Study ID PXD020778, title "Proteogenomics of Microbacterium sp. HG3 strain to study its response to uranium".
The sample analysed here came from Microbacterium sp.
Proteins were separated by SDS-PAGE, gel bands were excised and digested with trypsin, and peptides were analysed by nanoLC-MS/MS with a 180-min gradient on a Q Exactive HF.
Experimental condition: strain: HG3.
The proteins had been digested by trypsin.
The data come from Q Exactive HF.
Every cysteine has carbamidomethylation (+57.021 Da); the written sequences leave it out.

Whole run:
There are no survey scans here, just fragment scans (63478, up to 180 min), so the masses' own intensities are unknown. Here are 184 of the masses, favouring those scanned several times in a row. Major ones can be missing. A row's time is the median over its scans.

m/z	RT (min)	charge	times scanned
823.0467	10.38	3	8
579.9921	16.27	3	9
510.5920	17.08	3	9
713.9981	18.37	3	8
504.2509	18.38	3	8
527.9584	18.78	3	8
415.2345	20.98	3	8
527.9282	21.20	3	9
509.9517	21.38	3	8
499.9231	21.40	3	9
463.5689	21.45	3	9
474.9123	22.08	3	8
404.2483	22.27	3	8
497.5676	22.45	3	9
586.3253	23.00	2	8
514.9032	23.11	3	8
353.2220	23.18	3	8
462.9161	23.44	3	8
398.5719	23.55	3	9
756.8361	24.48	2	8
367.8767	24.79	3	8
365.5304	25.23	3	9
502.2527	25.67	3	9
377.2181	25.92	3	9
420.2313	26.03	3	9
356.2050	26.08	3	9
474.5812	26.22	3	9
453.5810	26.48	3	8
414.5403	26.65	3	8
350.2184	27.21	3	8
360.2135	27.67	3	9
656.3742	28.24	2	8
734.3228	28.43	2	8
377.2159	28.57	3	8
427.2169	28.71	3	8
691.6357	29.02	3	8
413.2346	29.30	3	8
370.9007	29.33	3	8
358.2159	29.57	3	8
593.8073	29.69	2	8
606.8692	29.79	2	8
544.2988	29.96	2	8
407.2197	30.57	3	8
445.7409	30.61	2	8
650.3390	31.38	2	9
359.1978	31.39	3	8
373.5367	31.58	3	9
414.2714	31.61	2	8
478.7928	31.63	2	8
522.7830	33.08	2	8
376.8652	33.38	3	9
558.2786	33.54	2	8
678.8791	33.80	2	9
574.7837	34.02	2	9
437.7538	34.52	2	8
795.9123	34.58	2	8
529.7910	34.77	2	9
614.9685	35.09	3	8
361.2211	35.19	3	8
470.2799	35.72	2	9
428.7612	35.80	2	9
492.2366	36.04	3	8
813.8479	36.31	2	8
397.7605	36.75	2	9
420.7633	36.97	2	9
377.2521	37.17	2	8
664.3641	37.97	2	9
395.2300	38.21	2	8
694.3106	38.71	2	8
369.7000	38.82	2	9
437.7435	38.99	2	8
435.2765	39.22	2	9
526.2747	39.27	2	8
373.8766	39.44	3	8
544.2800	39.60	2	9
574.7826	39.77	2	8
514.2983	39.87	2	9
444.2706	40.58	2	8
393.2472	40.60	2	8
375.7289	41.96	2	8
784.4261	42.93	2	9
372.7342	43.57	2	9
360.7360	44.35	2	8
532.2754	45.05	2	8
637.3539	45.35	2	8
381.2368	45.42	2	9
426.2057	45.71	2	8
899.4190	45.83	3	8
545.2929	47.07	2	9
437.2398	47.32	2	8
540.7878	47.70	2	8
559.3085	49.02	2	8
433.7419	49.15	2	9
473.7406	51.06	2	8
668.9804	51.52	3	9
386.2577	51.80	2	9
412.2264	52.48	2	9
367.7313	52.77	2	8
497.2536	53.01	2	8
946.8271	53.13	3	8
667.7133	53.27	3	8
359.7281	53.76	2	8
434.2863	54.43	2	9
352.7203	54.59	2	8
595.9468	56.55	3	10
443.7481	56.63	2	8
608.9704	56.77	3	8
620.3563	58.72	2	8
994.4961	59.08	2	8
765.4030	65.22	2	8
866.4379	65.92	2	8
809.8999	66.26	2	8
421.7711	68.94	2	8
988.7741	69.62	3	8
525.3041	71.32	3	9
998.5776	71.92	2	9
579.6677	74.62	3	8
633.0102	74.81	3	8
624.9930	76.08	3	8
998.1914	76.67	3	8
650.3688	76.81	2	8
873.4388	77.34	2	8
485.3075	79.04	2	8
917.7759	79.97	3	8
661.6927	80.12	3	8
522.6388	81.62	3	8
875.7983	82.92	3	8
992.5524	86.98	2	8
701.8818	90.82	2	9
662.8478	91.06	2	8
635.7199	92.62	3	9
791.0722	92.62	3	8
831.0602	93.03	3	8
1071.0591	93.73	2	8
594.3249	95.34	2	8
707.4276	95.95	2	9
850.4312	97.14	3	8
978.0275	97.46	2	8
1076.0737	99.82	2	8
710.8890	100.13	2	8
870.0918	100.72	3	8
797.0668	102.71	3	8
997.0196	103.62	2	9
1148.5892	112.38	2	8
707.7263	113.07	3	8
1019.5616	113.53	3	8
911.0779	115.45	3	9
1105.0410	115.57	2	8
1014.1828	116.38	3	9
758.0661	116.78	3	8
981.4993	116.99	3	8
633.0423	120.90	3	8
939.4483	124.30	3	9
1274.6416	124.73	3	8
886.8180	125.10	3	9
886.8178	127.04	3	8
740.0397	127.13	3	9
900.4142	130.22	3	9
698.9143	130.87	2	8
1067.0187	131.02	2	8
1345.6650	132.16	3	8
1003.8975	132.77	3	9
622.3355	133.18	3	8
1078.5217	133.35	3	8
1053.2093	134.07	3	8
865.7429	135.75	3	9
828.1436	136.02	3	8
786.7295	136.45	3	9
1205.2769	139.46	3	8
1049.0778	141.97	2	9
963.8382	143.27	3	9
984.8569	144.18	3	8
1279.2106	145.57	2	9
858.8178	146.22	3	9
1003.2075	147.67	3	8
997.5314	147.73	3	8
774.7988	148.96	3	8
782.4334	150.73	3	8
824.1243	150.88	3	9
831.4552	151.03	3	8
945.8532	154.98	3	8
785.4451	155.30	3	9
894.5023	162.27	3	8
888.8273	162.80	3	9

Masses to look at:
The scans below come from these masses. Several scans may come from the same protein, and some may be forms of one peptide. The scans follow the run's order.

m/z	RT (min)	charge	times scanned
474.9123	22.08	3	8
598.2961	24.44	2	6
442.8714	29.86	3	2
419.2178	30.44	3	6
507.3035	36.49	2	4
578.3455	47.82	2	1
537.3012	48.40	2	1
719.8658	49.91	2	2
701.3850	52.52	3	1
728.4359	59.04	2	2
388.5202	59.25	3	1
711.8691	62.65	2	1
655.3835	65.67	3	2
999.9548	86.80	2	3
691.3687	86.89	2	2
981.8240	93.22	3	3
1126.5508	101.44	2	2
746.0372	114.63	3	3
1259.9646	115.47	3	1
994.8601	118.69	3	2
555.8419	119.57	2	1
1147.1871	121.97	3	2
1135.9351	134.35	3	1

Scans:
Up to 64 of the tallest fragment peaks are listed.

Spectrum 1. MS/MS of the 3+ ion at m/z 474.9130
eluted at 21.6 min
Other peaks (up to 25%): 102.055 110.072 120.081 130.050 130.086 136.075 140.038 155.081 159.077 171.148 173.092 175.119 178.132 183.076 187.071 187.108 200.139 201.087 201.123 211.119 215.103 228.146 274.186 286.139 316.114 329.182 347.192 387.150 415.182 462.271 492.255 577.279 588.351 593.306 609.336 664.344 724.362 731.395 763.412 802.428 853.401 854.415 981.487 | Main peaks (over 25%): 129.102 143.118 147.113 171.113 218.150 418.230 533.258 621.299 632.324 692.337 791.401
Peptide call: ARYTEAVVDAEAK
Confidence: almost certain, 99%
Close rivals: n/a
Source protein: Acyl-CoA carboxylase subunit beta (PWF71_05670, A0AAJ5VDB9, Microbacterium maritypicum)
Explained peaks:
102.055	immonium E
129.102	y_1-H2O
130.086	y_1-NH3
136.075	immonium Y
147.113	y_1
159.077	int. DA-CO
173.092	int. EA-CO
183.076	int. EA-H2O
187.071	int. DA
187.108	int. VD-CO
200.139	y_2-H2O
201.087	int. EA
201.123	y_2-NH3
211.119	b_2-NH3
215.103	int. VD
218.150	y_2
228.146	b_2
286.139	int. VDA
316.114	int. DAE
329.182	y_3-H2O
347.192	y_3
387.150	int. DAEA
415.182	int. VDAE
418.230	y_4
492.255	b_4
533.258	y_5
593.306	a_5
621.299	b_5
632.324	y_6
664.344	a_6
692.337	b_6
731.395	y_7
763.412	a_7
791.401	b_7
802.428	y_8
Further peaks fit a co-eluting peptide: AVEAAKEDFSTVR, charge 3, m/z 474.91; its peaks: b_2 171.113, y_1 175.119, y_2 274.186, y_4 462.271, y_5 609.336, y_6 724.362, y_7 853.401

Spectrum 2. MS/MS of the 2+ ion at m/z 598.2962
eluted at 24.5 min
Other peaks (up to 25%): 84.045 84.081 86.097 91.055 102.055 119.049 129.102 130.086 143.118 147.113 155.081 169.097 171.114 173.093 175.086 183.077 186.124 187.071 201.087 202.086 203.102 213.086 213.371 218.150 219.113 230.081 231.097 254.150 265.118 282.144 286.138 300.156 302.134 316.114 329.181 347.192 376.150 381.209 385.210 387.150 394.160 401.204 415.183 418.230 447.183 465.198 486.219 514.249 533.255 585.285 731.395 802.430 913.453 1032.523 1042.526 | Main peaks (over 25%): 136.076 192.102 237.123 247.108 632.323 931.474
Relative to scan 1, this peptide measures about 227.14 Da lighter. Recurring here: scan 1's y_1, y_2, y_3, y_4, y_5, y_6, y_7 and y_8. Shifted by that mass: that scan's b_4 to 265.118 (b_2 here), b_5 to 394.160 (b_3 here), b_6 to 465.198 (b_4 here).
Peptide call: YTEAVVDAEAK
Confidence: almost certain, 99%
Close rivals: n/a
Source protein: Acyl-CoA carboxylase subunit beta (PWF71_05670, A0AAJ5VDB9, Microbacterium maritypicum)
Explained peaks:
84.045	immonium E-H2O
84.081	immonium K-NH3
102.055	immonium E
129.102	y_1-H2O
130.086	y_1-NH3
136.076	immonium Y
143.118	int. AV-CO
147.113	y_1
171.114	int. AV
173.093	int. EA-CO
183.077	int. EA-H2O
187.071	int. DA
201.087	int. EA
203.102	int. TE-CO
213.086	int. TE-H2O
218.150	y_2
231.097	int. TE
237.123	a_2
247.108	b_2-H2O
265.118	b_2
282.144	int. EAV-H2O
286.138	int. VDA
300.156	int. EAV
302.134	int. TEA
316.114	int. DAE
329.181	y_3-H2O
347.192	y_3
376.150	b_3-H2O
385.210	int. AVVD
387.150	int. DAEA
394.160	b_3
401.204	y_4-NH3
415.183	int. VDAE
418.230	y_4
447.183	b_4-H2O
465.198	b_4
533.255	y_5
632.323	y_6
731.395	y_7
802.430	y_8
931.474	y_9
1032.523	y_10

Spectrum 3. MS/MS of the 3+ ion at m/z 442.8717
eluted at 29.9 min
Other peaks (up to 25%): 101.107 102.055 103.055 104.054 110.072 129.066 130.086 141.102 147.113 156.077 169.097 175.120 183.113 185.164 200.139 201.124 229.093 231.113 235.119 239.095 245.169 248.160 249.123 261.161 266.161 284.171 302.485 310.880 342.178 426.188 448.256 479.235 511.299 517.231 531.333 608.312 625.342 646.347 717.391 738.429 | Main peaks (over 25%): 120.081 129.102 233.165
Peptide call: none found

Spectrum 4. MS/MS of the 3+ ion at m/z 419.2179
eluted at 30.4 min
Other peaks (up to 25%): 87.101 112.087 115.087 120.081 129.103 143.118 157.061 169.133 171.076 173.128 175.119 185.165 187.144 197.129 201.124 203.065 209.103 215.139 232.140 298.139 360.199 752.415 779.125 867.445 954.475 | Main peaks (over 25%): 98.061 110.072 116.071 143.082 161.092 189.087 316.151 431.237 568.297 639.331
Peptide call: STLSDLAHAQGR
Confidence: almost certain, 99%
Close rivals: n/a
Source protein: histidine kinase (F6W70_06040, A0AAD3X433, Microbacterium maritypicum)
Explained peaks:
110.072	immonium H
112.087	immonium R-NH3
161.092	a_2
171.076	b_2-H2O
173.128	int. LS-CO
175.119	y_1
187.144	int. TL-CO
189.087	b_2
197.129	int. TL-H2O
201.124	int. LS
203.065	int. SD
209.103	int. AH
215.139	int. TL
232.140	y_2
298.139	int. LSD-H2O
316.151	int. LSD
360.199	y_3
431.237	y_4
568.297	y_5
639.331	y_6
752.415	y_7
867.445	y_8
954.475	y_9

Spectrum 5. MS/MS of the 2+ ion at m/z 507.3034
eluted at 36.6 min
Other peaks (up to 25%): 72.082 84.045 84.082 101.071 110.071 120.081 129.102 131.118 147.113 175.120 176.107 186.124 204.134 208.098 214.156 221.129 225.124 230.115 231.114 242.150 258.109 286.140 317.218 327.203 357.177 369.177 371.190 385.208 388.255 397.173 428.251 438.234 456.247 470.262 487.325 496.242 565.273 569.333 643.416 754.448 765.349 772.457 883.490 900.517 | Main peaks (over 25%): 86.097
Peptide call: IQEGVVALGK
Confidence: almost certain, 99%
Close rivals: n/a
Source protein: Acyl-CoA carboxylase subunit beta (PWF71_05670, A0AAJ5VDB9, Microbacterium maritypicum)
Explained peaks:
72.082	immonium V
84.045	immonium E-H2O
84.082	immonium K-NH3
86.097	immonium L/I
101.071	immonium Q
129.102	y_1-H2O
147.113	y_1
186.124	y_2-H2O
204.134	y_2
214.156	a_2
225.124	b_2-NH3
230.115	int. QE-CO
242.150	b_2
258.109	int. QE
286.140	int. EGV
317.218	y_3
327.203	int. GVVA
371.190	b_3
385.208	int. EGVV
388.255	y_4
487.325	y_5
643.416	y_7
754.448	y_8-H2O
772.457	y_8
883.490	y_9-NH3
900.517	y_9

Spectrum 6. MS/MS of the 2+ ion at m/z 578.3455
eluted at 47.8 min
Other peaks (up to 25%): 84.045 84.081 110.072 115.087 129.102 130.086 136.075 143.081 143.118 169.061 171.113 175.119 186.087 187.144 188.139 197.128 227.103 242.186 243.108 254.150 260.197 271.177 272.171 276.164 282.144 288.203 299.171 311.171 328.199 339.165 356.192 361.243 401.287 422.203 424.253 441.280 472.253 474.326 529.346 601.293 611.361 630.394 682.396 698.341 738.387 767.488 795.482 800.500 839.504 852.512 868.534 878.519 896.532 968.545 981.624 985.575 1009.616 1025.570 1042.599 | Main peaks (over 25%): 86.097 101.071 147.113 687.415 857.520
Peptide call: IGQGLGTQIIR
Confidence: almost certain, 99%
Close rivals: n/a
Source protein: histidine kinase (F6W70_06040, A0AAD3X433, Microbacterium maritypicum)
Explained peaks:
84.045	immonium Q-NH3
86.097	immonium L/I
101.071	immonium Q
143.118	a_2
171.113	b_2
175.119	y_1
186.087	int. GQ
243.108	int. GQG
271.177	a_3
282.144	b_3-NH3
288.203	y_2
299.171	b_3
328.199	a_4
339.165	b_4-NH3
356.192	b_4
401.287	y_3
529.346	y_4
630.394	y_5
687.415	y_6
800.500	y_7
839.504	y_8-H2O
857.520	y_8
968.545	y_9-NH3
985.575	y_9
1025.570	y_10-NH3
1042.599	y_10
Further peaks fit a co-eluting peptide: NRLNLALTLK, charge 2, m/z 578.36; its peaks: y_1 147.113, y_2 260.197, y_3 361.243, y_4 474.326, b_5 611.361, b_6 682.396, b_7 795.482, b_8 896.532, b_9 1009.616

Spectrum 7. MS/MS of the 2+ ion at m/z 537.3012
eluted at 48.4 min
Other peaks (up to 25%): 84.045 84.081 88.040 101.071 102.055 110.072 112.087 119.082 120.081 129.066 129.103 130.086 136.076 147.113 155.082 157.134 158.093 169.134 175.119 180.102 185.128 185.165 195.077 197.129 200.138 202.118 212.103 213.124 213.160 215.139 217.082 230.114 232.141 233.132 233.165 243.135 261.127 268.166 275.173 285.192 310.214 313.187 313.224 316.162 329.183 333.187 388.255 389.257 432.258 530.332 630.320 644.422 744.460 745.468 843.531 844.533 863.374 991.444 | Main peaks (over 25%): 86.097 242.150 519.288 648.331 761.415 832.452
Peptide call: GALALESVTGR
Confidence: almost certain, 98%
Close rivals: n/a
Explained peaks:
84.045	immonium E-H2O
86.097	immonium L/I
101.071	a_2
102.055	immonium E
112.087	immonium R-NH3
129.066	b_2
157.134	int. AL-CO
158.093	y_1-NH3
175.119	y_1
185.128	int. AL
215.139	int. LE-CO
217.082	int. ES
232.141	y_2
242.150	b_3
243.135	int. LE
285.192	a_4
313.187	b_4
316.162	y_3-NH3
333.187	y_3
432.258	y_4
519.288	y_5
630.320	y_6-H2O
648.331	y_6
761.415	y_7
832.452	y_8
Further peaks fit a co-eluting peptide: TQVTLAALGAK, charge 2, m/z 536.82; its peaks: y_1 147.113, b_2 230.114, y_3 275.173, b_3 329.183, y_4 388.255, y_6 530.332, y_8 744.460, y_9 843.531

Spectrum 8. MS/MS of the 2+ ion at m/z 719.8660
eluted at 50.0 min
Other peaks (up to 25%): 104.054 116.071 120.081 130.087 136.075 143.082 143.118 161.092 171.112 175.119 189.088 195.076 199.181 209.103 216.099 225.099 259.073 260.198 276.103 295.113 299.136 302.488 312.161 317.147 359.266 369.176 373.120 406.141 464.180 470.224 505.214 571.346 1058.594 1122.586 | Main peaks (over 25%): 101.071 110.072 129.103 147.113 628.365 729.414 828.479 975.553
Peptide call: TSQM[+15.9949]FVTGPDVIK
Confidence: almost certain, 99%
Close rivals: n/a
Source protein: Acyl-CoA carboxylase subunit beta (PWF71_05670, A0AAJ5VDB9, Microbacterium maritypicum)
Explained peaks:
101.071	immonium Q
104.054	immonium M
120.081	immonium F
129.103	y_1-H2O
130.087	y_1-NH3
147.113	y_1
161.092	a_2
189.088	b_2
216.099	int. SQ
260.198	y_2
276.103	int. QM[+15.9949]
295.113	int. M[+15.9949]F
299.136	b_3-H2O
317.147	b_3
359.266	y_3
369.176	int. GPDV
464.180	b_4
571.346	y_5
628.365	y_6
729.414	y_7
828.479	y_8
975.553	y_9
1058.594	y_10-CH4SO
1122.586	y_10

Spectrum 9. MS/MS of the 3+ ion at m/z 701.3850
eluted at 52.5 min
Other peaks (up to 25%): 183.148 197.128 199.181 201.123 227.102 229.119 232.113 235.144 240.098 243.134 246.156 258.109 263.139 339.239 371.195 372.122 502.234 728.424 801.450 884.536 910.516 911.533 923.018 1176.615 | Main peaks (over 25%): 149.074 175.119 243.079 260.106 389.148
Peptide call: no reliable match

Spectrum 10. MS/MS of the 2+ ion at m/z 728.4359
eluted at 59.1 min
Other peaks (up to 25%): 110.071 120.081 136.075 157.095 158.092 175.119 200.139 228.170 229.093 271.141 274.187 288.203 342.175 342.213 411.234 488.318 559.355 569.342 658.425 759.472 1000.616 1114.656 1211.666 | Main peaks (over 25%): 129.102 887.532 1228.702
Peptide call: VKNNLQTVASLLR
Confidence: almost certain, 99%
Close rivals: n/a
Source protein: histidine kinase (F6W70_06040, A0AAD3X433, Microbacterium maritypicum)
Explained peaks:
158.092	y_1-NH3
175.119	y_1
228.170	b_2
229.093	int. NN
288.203	y_2
342.175	int. NNL
342.213	b_3
488.318	y_4
559.355	y_5
569.342	b_5
658.425	y_6
759.472	y_7
887.532	y_8
1000.616	y_9
1114.656	y_10
1211.666	y_11-NH3
1228.702	y_11

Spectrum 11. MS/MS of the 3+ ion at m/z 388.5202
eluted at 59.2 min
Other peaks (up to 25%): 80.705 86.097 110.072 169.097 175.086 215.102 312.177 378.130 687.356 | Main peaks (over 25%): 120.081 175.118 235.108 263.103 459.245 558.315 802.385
Peptide call: VDFDEVFHR
Confidence: almost certain, 99%
Close rivals: n/a
Source protein: histidine kinase (F6W70_06040, A0AAD3X433, Microbacterium maritypicum)
Explained peaks:
110.072	immonium H
120.081	immonium F
175.118	y_1
215.102	b_2
235.108	int. DF-CO
263.103	int. DF
312.177	y_2
378.130	int. DFD
459.245	y_3
558.315	y_4
687.356	y_5
802.385	y_6

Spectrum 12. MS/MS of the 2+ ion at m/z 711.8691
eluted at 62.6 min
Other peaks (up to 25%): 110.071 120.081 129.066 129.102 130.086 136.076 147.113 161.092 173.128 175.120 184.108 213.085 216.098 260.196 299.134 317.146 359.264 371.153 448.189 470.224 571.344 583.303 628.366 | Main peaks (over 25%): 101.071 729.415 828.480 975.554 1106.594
Against scan 8, the neutral mass is about 15.99 Da lighter. Recurring here: scan 8's y_1, y_2, y_3, y_5, y_6, y_7, y_8 and y_9. Moved by the same mass: that scan's b_4 to 448.189, y_10 to 1106.594.
Peptide call: TSQMFVTGPDVIK
Confidence: almost certain, 99%
Close rivals: n/a
Source protein: Acyl-CoA carboxylase subunit beta (PWF71_05670, A0AAJ5VDB9, Microbacterium maritypicum)
Explained peaks:
101.071	immonium Q
120.081	immonium F
129.102	y_1-H2O
130.086	y_1-NH3
147.113	y_1
161.092	a_2
213.085	int. PD
216.098	int. SQ
260.196	y_2
299.134	b_3-H2O
317.146	b_3
359.264	y_3
371.153	int. TGPD
448.189	b_4
571.344	y_5
628.366	y_6
729.415	y_7
828.480	y_8
975.554	y_9
1106.594	y_10

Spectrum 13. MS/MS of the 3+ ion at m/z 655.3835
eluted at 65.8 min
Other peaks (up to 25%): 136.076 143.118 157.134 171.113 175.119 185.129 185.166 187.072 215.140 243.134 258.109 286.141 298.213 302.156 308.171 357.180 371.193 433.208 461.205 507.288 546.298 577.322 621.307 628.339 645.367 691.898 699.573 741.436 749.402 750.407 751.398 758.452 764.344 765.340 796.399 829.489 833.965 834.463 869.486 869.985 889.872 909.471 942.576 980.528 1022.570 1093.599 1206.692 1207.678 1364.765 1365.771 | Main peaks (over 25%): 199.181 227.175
Peptide call: LIAGEVPARDIAIVGQSVR
Confidence: highly likely, 90%
Close rivals: n/a
Source protein: General stress protein 17M-like domain-containing protein (PWF71_10960, A0AAJ5SK05, Microbacterium maritypicum)
Explained peaks:
157.134	int. IA-CO
175.119	y_1
185.129	int. IA
187.072	int. GE
199.181	a_2
227.175	b_2
258.109	int. AGE
286.141	int. GEV
298.213	b_3
357.180	int. AGEV
371.193	int. IAGE
546.298	y_5
628.339	y_6-NH3
645.367	y_6
758.452	y_7
829.489	y_8
833.965	y_16++
834.463	y_16++ M+1
869.486	y_17++
869.985	y_17++ M+1
942.576	y_9
1022.570	b_10
1206.692	b_12
1364.765	y_13-NH3
1365.771	y_13-NH3 M+1

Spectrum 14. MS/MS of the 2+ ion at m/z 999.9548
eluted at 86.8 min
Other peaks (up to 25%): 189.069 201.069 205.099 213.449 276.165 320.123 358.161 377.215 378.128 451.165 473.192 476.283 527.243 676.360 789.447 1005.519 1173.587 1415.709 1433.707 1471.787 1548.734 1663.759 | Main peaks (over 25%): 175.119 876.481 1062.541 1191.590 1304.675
Peptide call: MGFDDELEGESLAEVTTR
Confidence: almost certain, 99%
Close rivals: n/a
Source protein: histidine kinase (F6W70_06040, A0AAD3X433, Microbacterium maritypicum)
Explained peaks:
175.119	y_1
189.069	b_2
205.099	int. GF
276.165	y_2
320.123	int. GFD
358.161	int. DEL
377.215	y_3
378.128	int. FDD
451.165	b_4
476.283	y_4
676.360	y_6
789.447	y_7
876.481	y_8
1005.519	y_9
1062.541	y_10
1173.587	y_11-H2O
1191.590	y_11
1304.675	y_12
1415.709	y_13-H2O
1433.707	y_13
1548.734	y_14
1663.759	y_15

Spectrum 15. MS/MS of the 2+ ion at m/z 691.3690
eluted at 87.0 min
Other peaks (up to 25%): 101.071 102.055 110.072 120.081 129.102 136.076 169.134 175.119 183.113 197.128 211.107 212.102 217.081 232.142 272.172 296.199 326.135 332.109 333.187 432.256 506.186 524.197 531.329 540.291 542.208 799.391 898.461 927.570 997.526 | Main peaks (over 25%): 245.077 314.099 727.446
Peptide call: [-17.0265]-QVDESLPVVVTGR
Confidence: almost certain, 99%
Close rivals: n/a
Source protein: histidine kinase (F6W70_06040, A0AAD3X433, Microbacterium maritypicum)
Explained peaks:
101.071	immonium Q
102.055	immonium E
169.134	int. PV-CO
175.119	y_1
183.113	a_2
197.128	int. PV
211.107	b_2
217.081	int. ES
232.142	y_2
245.077	int. DE
296.199	int. PVV
314.099	int. DES-H2O
326.135	b_3
332.109	int. DES
333.187	y_3
432.256	y_4
524.197	b_5-H2O
531.329	y_5
542.208	b_5
727.446	y_7
927.570	y_9

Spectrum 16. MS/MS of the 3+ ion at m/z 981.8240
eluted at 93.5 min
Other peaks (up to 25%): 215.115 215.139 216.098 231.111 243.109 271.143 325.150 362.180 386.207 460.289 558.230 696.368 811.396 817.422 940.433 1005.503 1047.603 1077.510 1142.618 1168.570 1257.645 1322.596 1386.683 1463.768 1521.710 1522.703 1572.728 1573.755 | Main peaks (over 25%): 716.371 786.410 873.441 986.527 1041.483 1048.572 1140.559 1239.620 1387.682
Peptide call: unknown
Part of the spectrum fits: RMDSLLTSTYSSETLDGVLSPNDTLAR, charge 3, m/z 981.48; its peaks: y_4 460.289, y_7 786.410, b_7 817.422, y_8 873.441, y_9 986.527, b_9 1005.503, y_11 1142.618, b_10 1168.570, y_12 1257.645, b_14 1572.728

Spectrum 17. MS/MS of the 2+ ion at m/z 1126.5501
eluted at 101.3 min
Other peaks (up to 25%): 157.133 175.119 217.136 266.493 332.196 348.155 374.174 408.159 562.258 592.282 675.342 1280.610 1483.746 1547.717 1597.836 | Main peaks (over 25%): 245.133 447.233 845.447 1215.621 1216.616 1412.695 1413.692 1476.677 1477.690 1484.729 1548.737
Peptide call: IMEFALAGGM[+15.9949]PCIGILDSGGAR
Confidence: about even, 50%
Close rivals: IMEFAIAGGM[+15.9949]PCIGILDSGGAR (about even, 50%)
I/L variants: identical fragment masses.
Source protein: Acyl-CoA carboxylase subunit beta (PWF71_05670, A0AAJ5VDB9, Microbacterium maritypicum)
Explained peaks, assuming the first:
175.119	y_1
217.136	a_2
245.133	b_2
332.196	int. FAL
348.155	int. EFA
374.174	b_3
408.159	int. MEF
447.233	y_5
562.258	y_6
592.282	b_5
675.342	y_7
845.447	y_9
1215.621	y_12
1216.616	y_12 M+1
1412.695	y_15-CH4SO
1413.692	y_15-CH4SO M+1
1476.677	y_15
1477.690	y_15 M+1
1547.717	y_16

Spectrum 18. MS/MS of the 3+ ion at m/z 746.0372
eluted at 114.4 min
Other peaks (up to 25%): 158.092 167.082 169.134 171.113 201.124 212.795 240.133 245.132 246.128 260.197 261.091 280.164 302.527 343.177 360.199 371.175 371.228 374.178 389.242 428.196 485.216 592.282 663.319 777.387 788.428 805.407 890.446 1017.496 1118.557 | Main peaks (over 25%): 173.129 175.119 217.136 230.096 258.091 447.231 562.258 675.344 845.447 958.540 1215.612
Peptide call: IMEFALAGGMPCIGILDSGGAR
Confidence: about even, 50%
Close rivals: IMEFAIAGGMPCIGILDSGGAR (about even, 50%)
I/L variants: identical fragment masses.
Source protein: Acyl-CoA carboxylase subunit beta (PWF71_05670, A0AAJ5VDB9, Microbacterium maritypicum)
Explained peaks, assuming the first:
158.092	y_1-NH3
171.113	int. IG
175.119	y_1
217.136	a_2
230.096	int. PC-CO
245.132	b_2
258.091	int. PC
261.091	int. ME
343.177	y_4-NH3
360.199	y_4
371.175	int. PCI
374.178	b_3
428.196	int. PCIG
447.231	y_5
562.258	y_6
592.282	b_5
675.344	y_7
788.428	y_8
845.447	y_9
890.446	b_9
958.540	y_10
1118.557	precursor++
1215.612	y_12

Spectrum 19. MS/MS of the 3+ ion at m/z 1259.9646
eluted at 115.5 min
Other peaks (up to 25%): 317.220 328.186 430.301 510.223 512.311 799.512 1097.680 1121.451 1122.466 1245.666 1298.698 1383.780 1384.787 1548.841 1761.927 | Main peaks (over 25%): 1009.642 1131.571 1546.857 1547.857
Peptide call: DVILATKPSAGSSAPPADEFYWDLLPLDSTQSIDR with an M+2 precursor
Confidence: about even, 60%
Close rivals: n/a
Explained peaks:
328.186	b_3
510.223	int. PPADE
512.311	b_5
1131.571	y_10
1298.698	b_14

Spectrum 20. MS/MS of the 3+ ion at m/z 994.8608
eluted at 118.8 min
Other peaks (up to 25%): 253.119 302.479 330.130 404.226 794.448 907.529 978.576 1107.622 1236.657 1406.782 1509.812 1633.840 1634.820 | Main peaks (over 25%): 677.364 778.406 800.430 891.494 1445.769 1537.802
Peptide call: AARPVVEAIAEELGMPTENLLTPEYLR
Confidence: highly likely, 90%
Close rivals: n/a
Explained peaks:
330.130	int. AEE
677.364	y_5
778.406	y_6
794.448	b_8
891.494	y_7
907.529	b_9
978.576	b_10
1107.622	b_11
1236.657	b_12
1406.782	b_14
1445.769	y_12
1509.812	a_15
1537.802	b_15
1633.840	y_14

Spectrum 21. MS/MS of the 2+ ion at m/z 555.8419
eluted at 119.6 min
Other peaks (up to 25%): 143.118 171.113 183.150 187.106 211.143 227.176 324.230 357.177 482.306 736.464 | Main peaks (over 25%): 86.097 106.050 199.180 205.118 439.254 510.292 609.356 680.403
Peptide call: ILPLLDAVAVS
Confidence: almost certain, 99%
Close rivals: n/a
Explained peaks:
86.097	immonium L/I
106.050	y_1
143.118	int. AV-CO
171.113	int. AV
183.150	int. LP-CO
187.106	y_2-H2O
199.180	a_2
205.118	y_2
211.143	int. LP
227.176	b_2
324.230	b_3
357.177	int. DAVA
439.254	int. PLLD
510.292	int. PLLDA
736.464	b_7

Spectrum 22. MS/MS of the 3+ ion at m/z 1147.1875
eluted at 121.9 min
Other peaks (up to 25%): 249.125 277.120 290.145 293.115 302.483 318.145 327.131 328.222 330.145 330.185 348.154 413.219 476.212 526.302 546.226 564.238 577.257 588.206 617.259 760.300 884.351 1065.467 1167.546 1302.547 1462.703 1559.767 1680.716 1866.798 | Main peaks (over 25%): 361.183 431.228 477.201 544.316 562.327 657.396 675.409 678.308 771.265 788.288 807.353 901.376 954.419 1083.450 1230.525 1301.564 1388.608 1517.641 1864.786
Peptide call: TLLSFLPDNNM[+15.9949]AELPSYESAFEFETTDADR
Confidence: almost certain, 99%
Close rivals: n/a
Source protein: Acyl-CoA carboxylase subunit beta (PWF71_05670, A0AAJ5VDB9, Microbacterium maritypicum)
Explained peaks:
249.125	int. FE-CO
277.120	int. FE
290.145	y_2
293.115	int. YE
327.131	int. PDN
328.222	b_3
330.145	int. PSY-H2O
348.154	int. PSY
361.183	y_3
476.212	y_4
477.201	int. PSYE
544.316	b_5-H2O
562.327	b_5
577.257	y_5
588.206	int. PDNNM[+15.9949]
657.396	b_6-H2O
675.409	b_6
678.308	y_6
807.353	y_7
954.419	y_8
1065.467	y_9-H2O
1083.450	y_9
1230.525	y_10
1301.564	y_11
1388.608	y_12
1462.703	b_13
1517.641	y_13
1680.716	y_14
1864.786	y_16

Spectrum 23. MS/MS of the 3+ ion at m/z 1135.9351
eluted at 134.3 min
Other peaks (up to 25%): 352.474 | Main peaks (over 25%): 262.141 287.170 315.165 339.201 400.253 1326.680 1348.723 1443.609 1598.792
Peptide call: ASGVIPQISIIM[+15.9949]GPAAGGAVYSPALTDFVIMVDK with an M+1 precursor
Confidence: about even, 55%
Close rivals: n/a
Source protein: Acyl-CoA carboxylase subunit beta (PWF71_05670, A0AAJ5VDB9, Microbacterium maritypicum), if the peptide is right
Explained peaks:
262.141	y_2
287.170	a_4
315.165	b_4
339.201	int. IPQ
1348.723	y_12
1598.792	y_14

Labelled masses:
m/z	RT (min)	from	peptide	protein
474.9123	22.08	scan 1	ARYTEAVVDAEAK	Acyl-CoA carboxylase subunit beta (A0AAJ5VDB9)
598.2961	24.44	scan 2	YTEAVVDAEAK	Acyl-CoA carboxylase subunit beta (A0AAJ5VDB9)
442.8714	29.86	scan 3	not assigned	-
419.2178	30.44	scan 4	STLSDLAHAQGR	histidine kinase (A0AAD3X433)
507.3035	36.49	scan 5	IQEGVVALGK	Acyl-CoA carboxylase subunit beta (A0AAJ5VDB9)
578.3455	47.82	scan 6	IGQGLGTQIIR	histidine kinase (A0AAD3X433)
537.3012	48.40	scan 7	GALALESVTGR	-
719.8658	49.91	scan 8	TSQM[+15.9949]FVTGPDVIK	Acyl-CoA carboxylase subunit beta (A0AAJ5VDB9)
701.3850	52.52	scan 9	not assigned	-
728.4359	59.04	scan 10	VKNNLQTVASLLR	histidine kinase (A0AAD3X433)
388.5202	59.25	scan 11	VDFDEVFHR	histidine kinase (A0AAD3X433)
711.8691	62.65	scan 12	TSQMFVTGPDVIK	Acyl-CoA carboxylase subunit beta (A0AAJ5VDB9)
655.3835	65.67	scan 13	LIAGEVPARDIAIVGQSVR	General stress protein 17M-like domain-containing protein (A0AAJ5SK05)
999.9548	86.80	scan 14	MGFDDELEGESLAEVTTR	histidine kinase (A0AAD3X433)
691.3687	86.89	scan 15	[-17.0265]-QVDESLPVVVTGR	histidine kinase (A0AAD3X433)
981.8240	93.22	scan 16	not assigned	-
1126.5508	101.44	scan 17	IMEFALAGGM[+15.9949]PCIGILDSGGAR (I or L uncertain)	Acyl-CoA carboxylase subunit beta (A0AAJ5VDB9)
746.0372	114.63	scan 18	IMEFALAGGMPCIGILDSGGAR (I or L uncertain)	Acyl-CoA carboxylase subunit beta (A0AAJ5VDB9)
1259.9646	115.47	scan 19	DVILATKPSAGSSAPPADEFYWDLLPLDSTQSIDR with an M+2 precursor (uncertain)	-
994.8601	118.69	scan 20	AARPVVEAIAEELGMPTENLLTPEYLR	-
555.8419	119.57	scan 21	ILPLLDAVAVS	-
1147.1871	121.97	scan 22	TLLSFLPDNNM[+15.9949]AELPSYESAFEFETTDADR	Acyl-CoA carboxylase subunit beta (A0AAJ5VDB9)
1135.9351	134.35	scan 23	ASGVIPQISIIM[+15.9949]GPAAGGAVYSPALTDFVIMVDK with an M+1 precursor (uncertain)	Acyl-CoA carboxylase subunit beta (A0AAJ5VDB9), if the peptide is right

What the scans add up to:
- Scans 1, 2, 5, 8, 12, 17, 18 and 22: 6 peptides of Acyl-CoA carboxylase subunit beta (PWF71_05670, A0AAJ5VDB9, Microbacterium maritypicum). These scans cover residues 22-34, 123-154, 199-211 and 252-281 of its 532 residues. Scan 23 may belong here too.
- Scans 4, 6, 10, 11, 14 and 15: 6 peptides of histidine kinase (F6W70_06040, A0AAD3X433, Microbacterium maritypicum). These scans cover residues 2-13, 208-225, 232-244, 305-317, 357-365 and 450-460 of its 494 residues.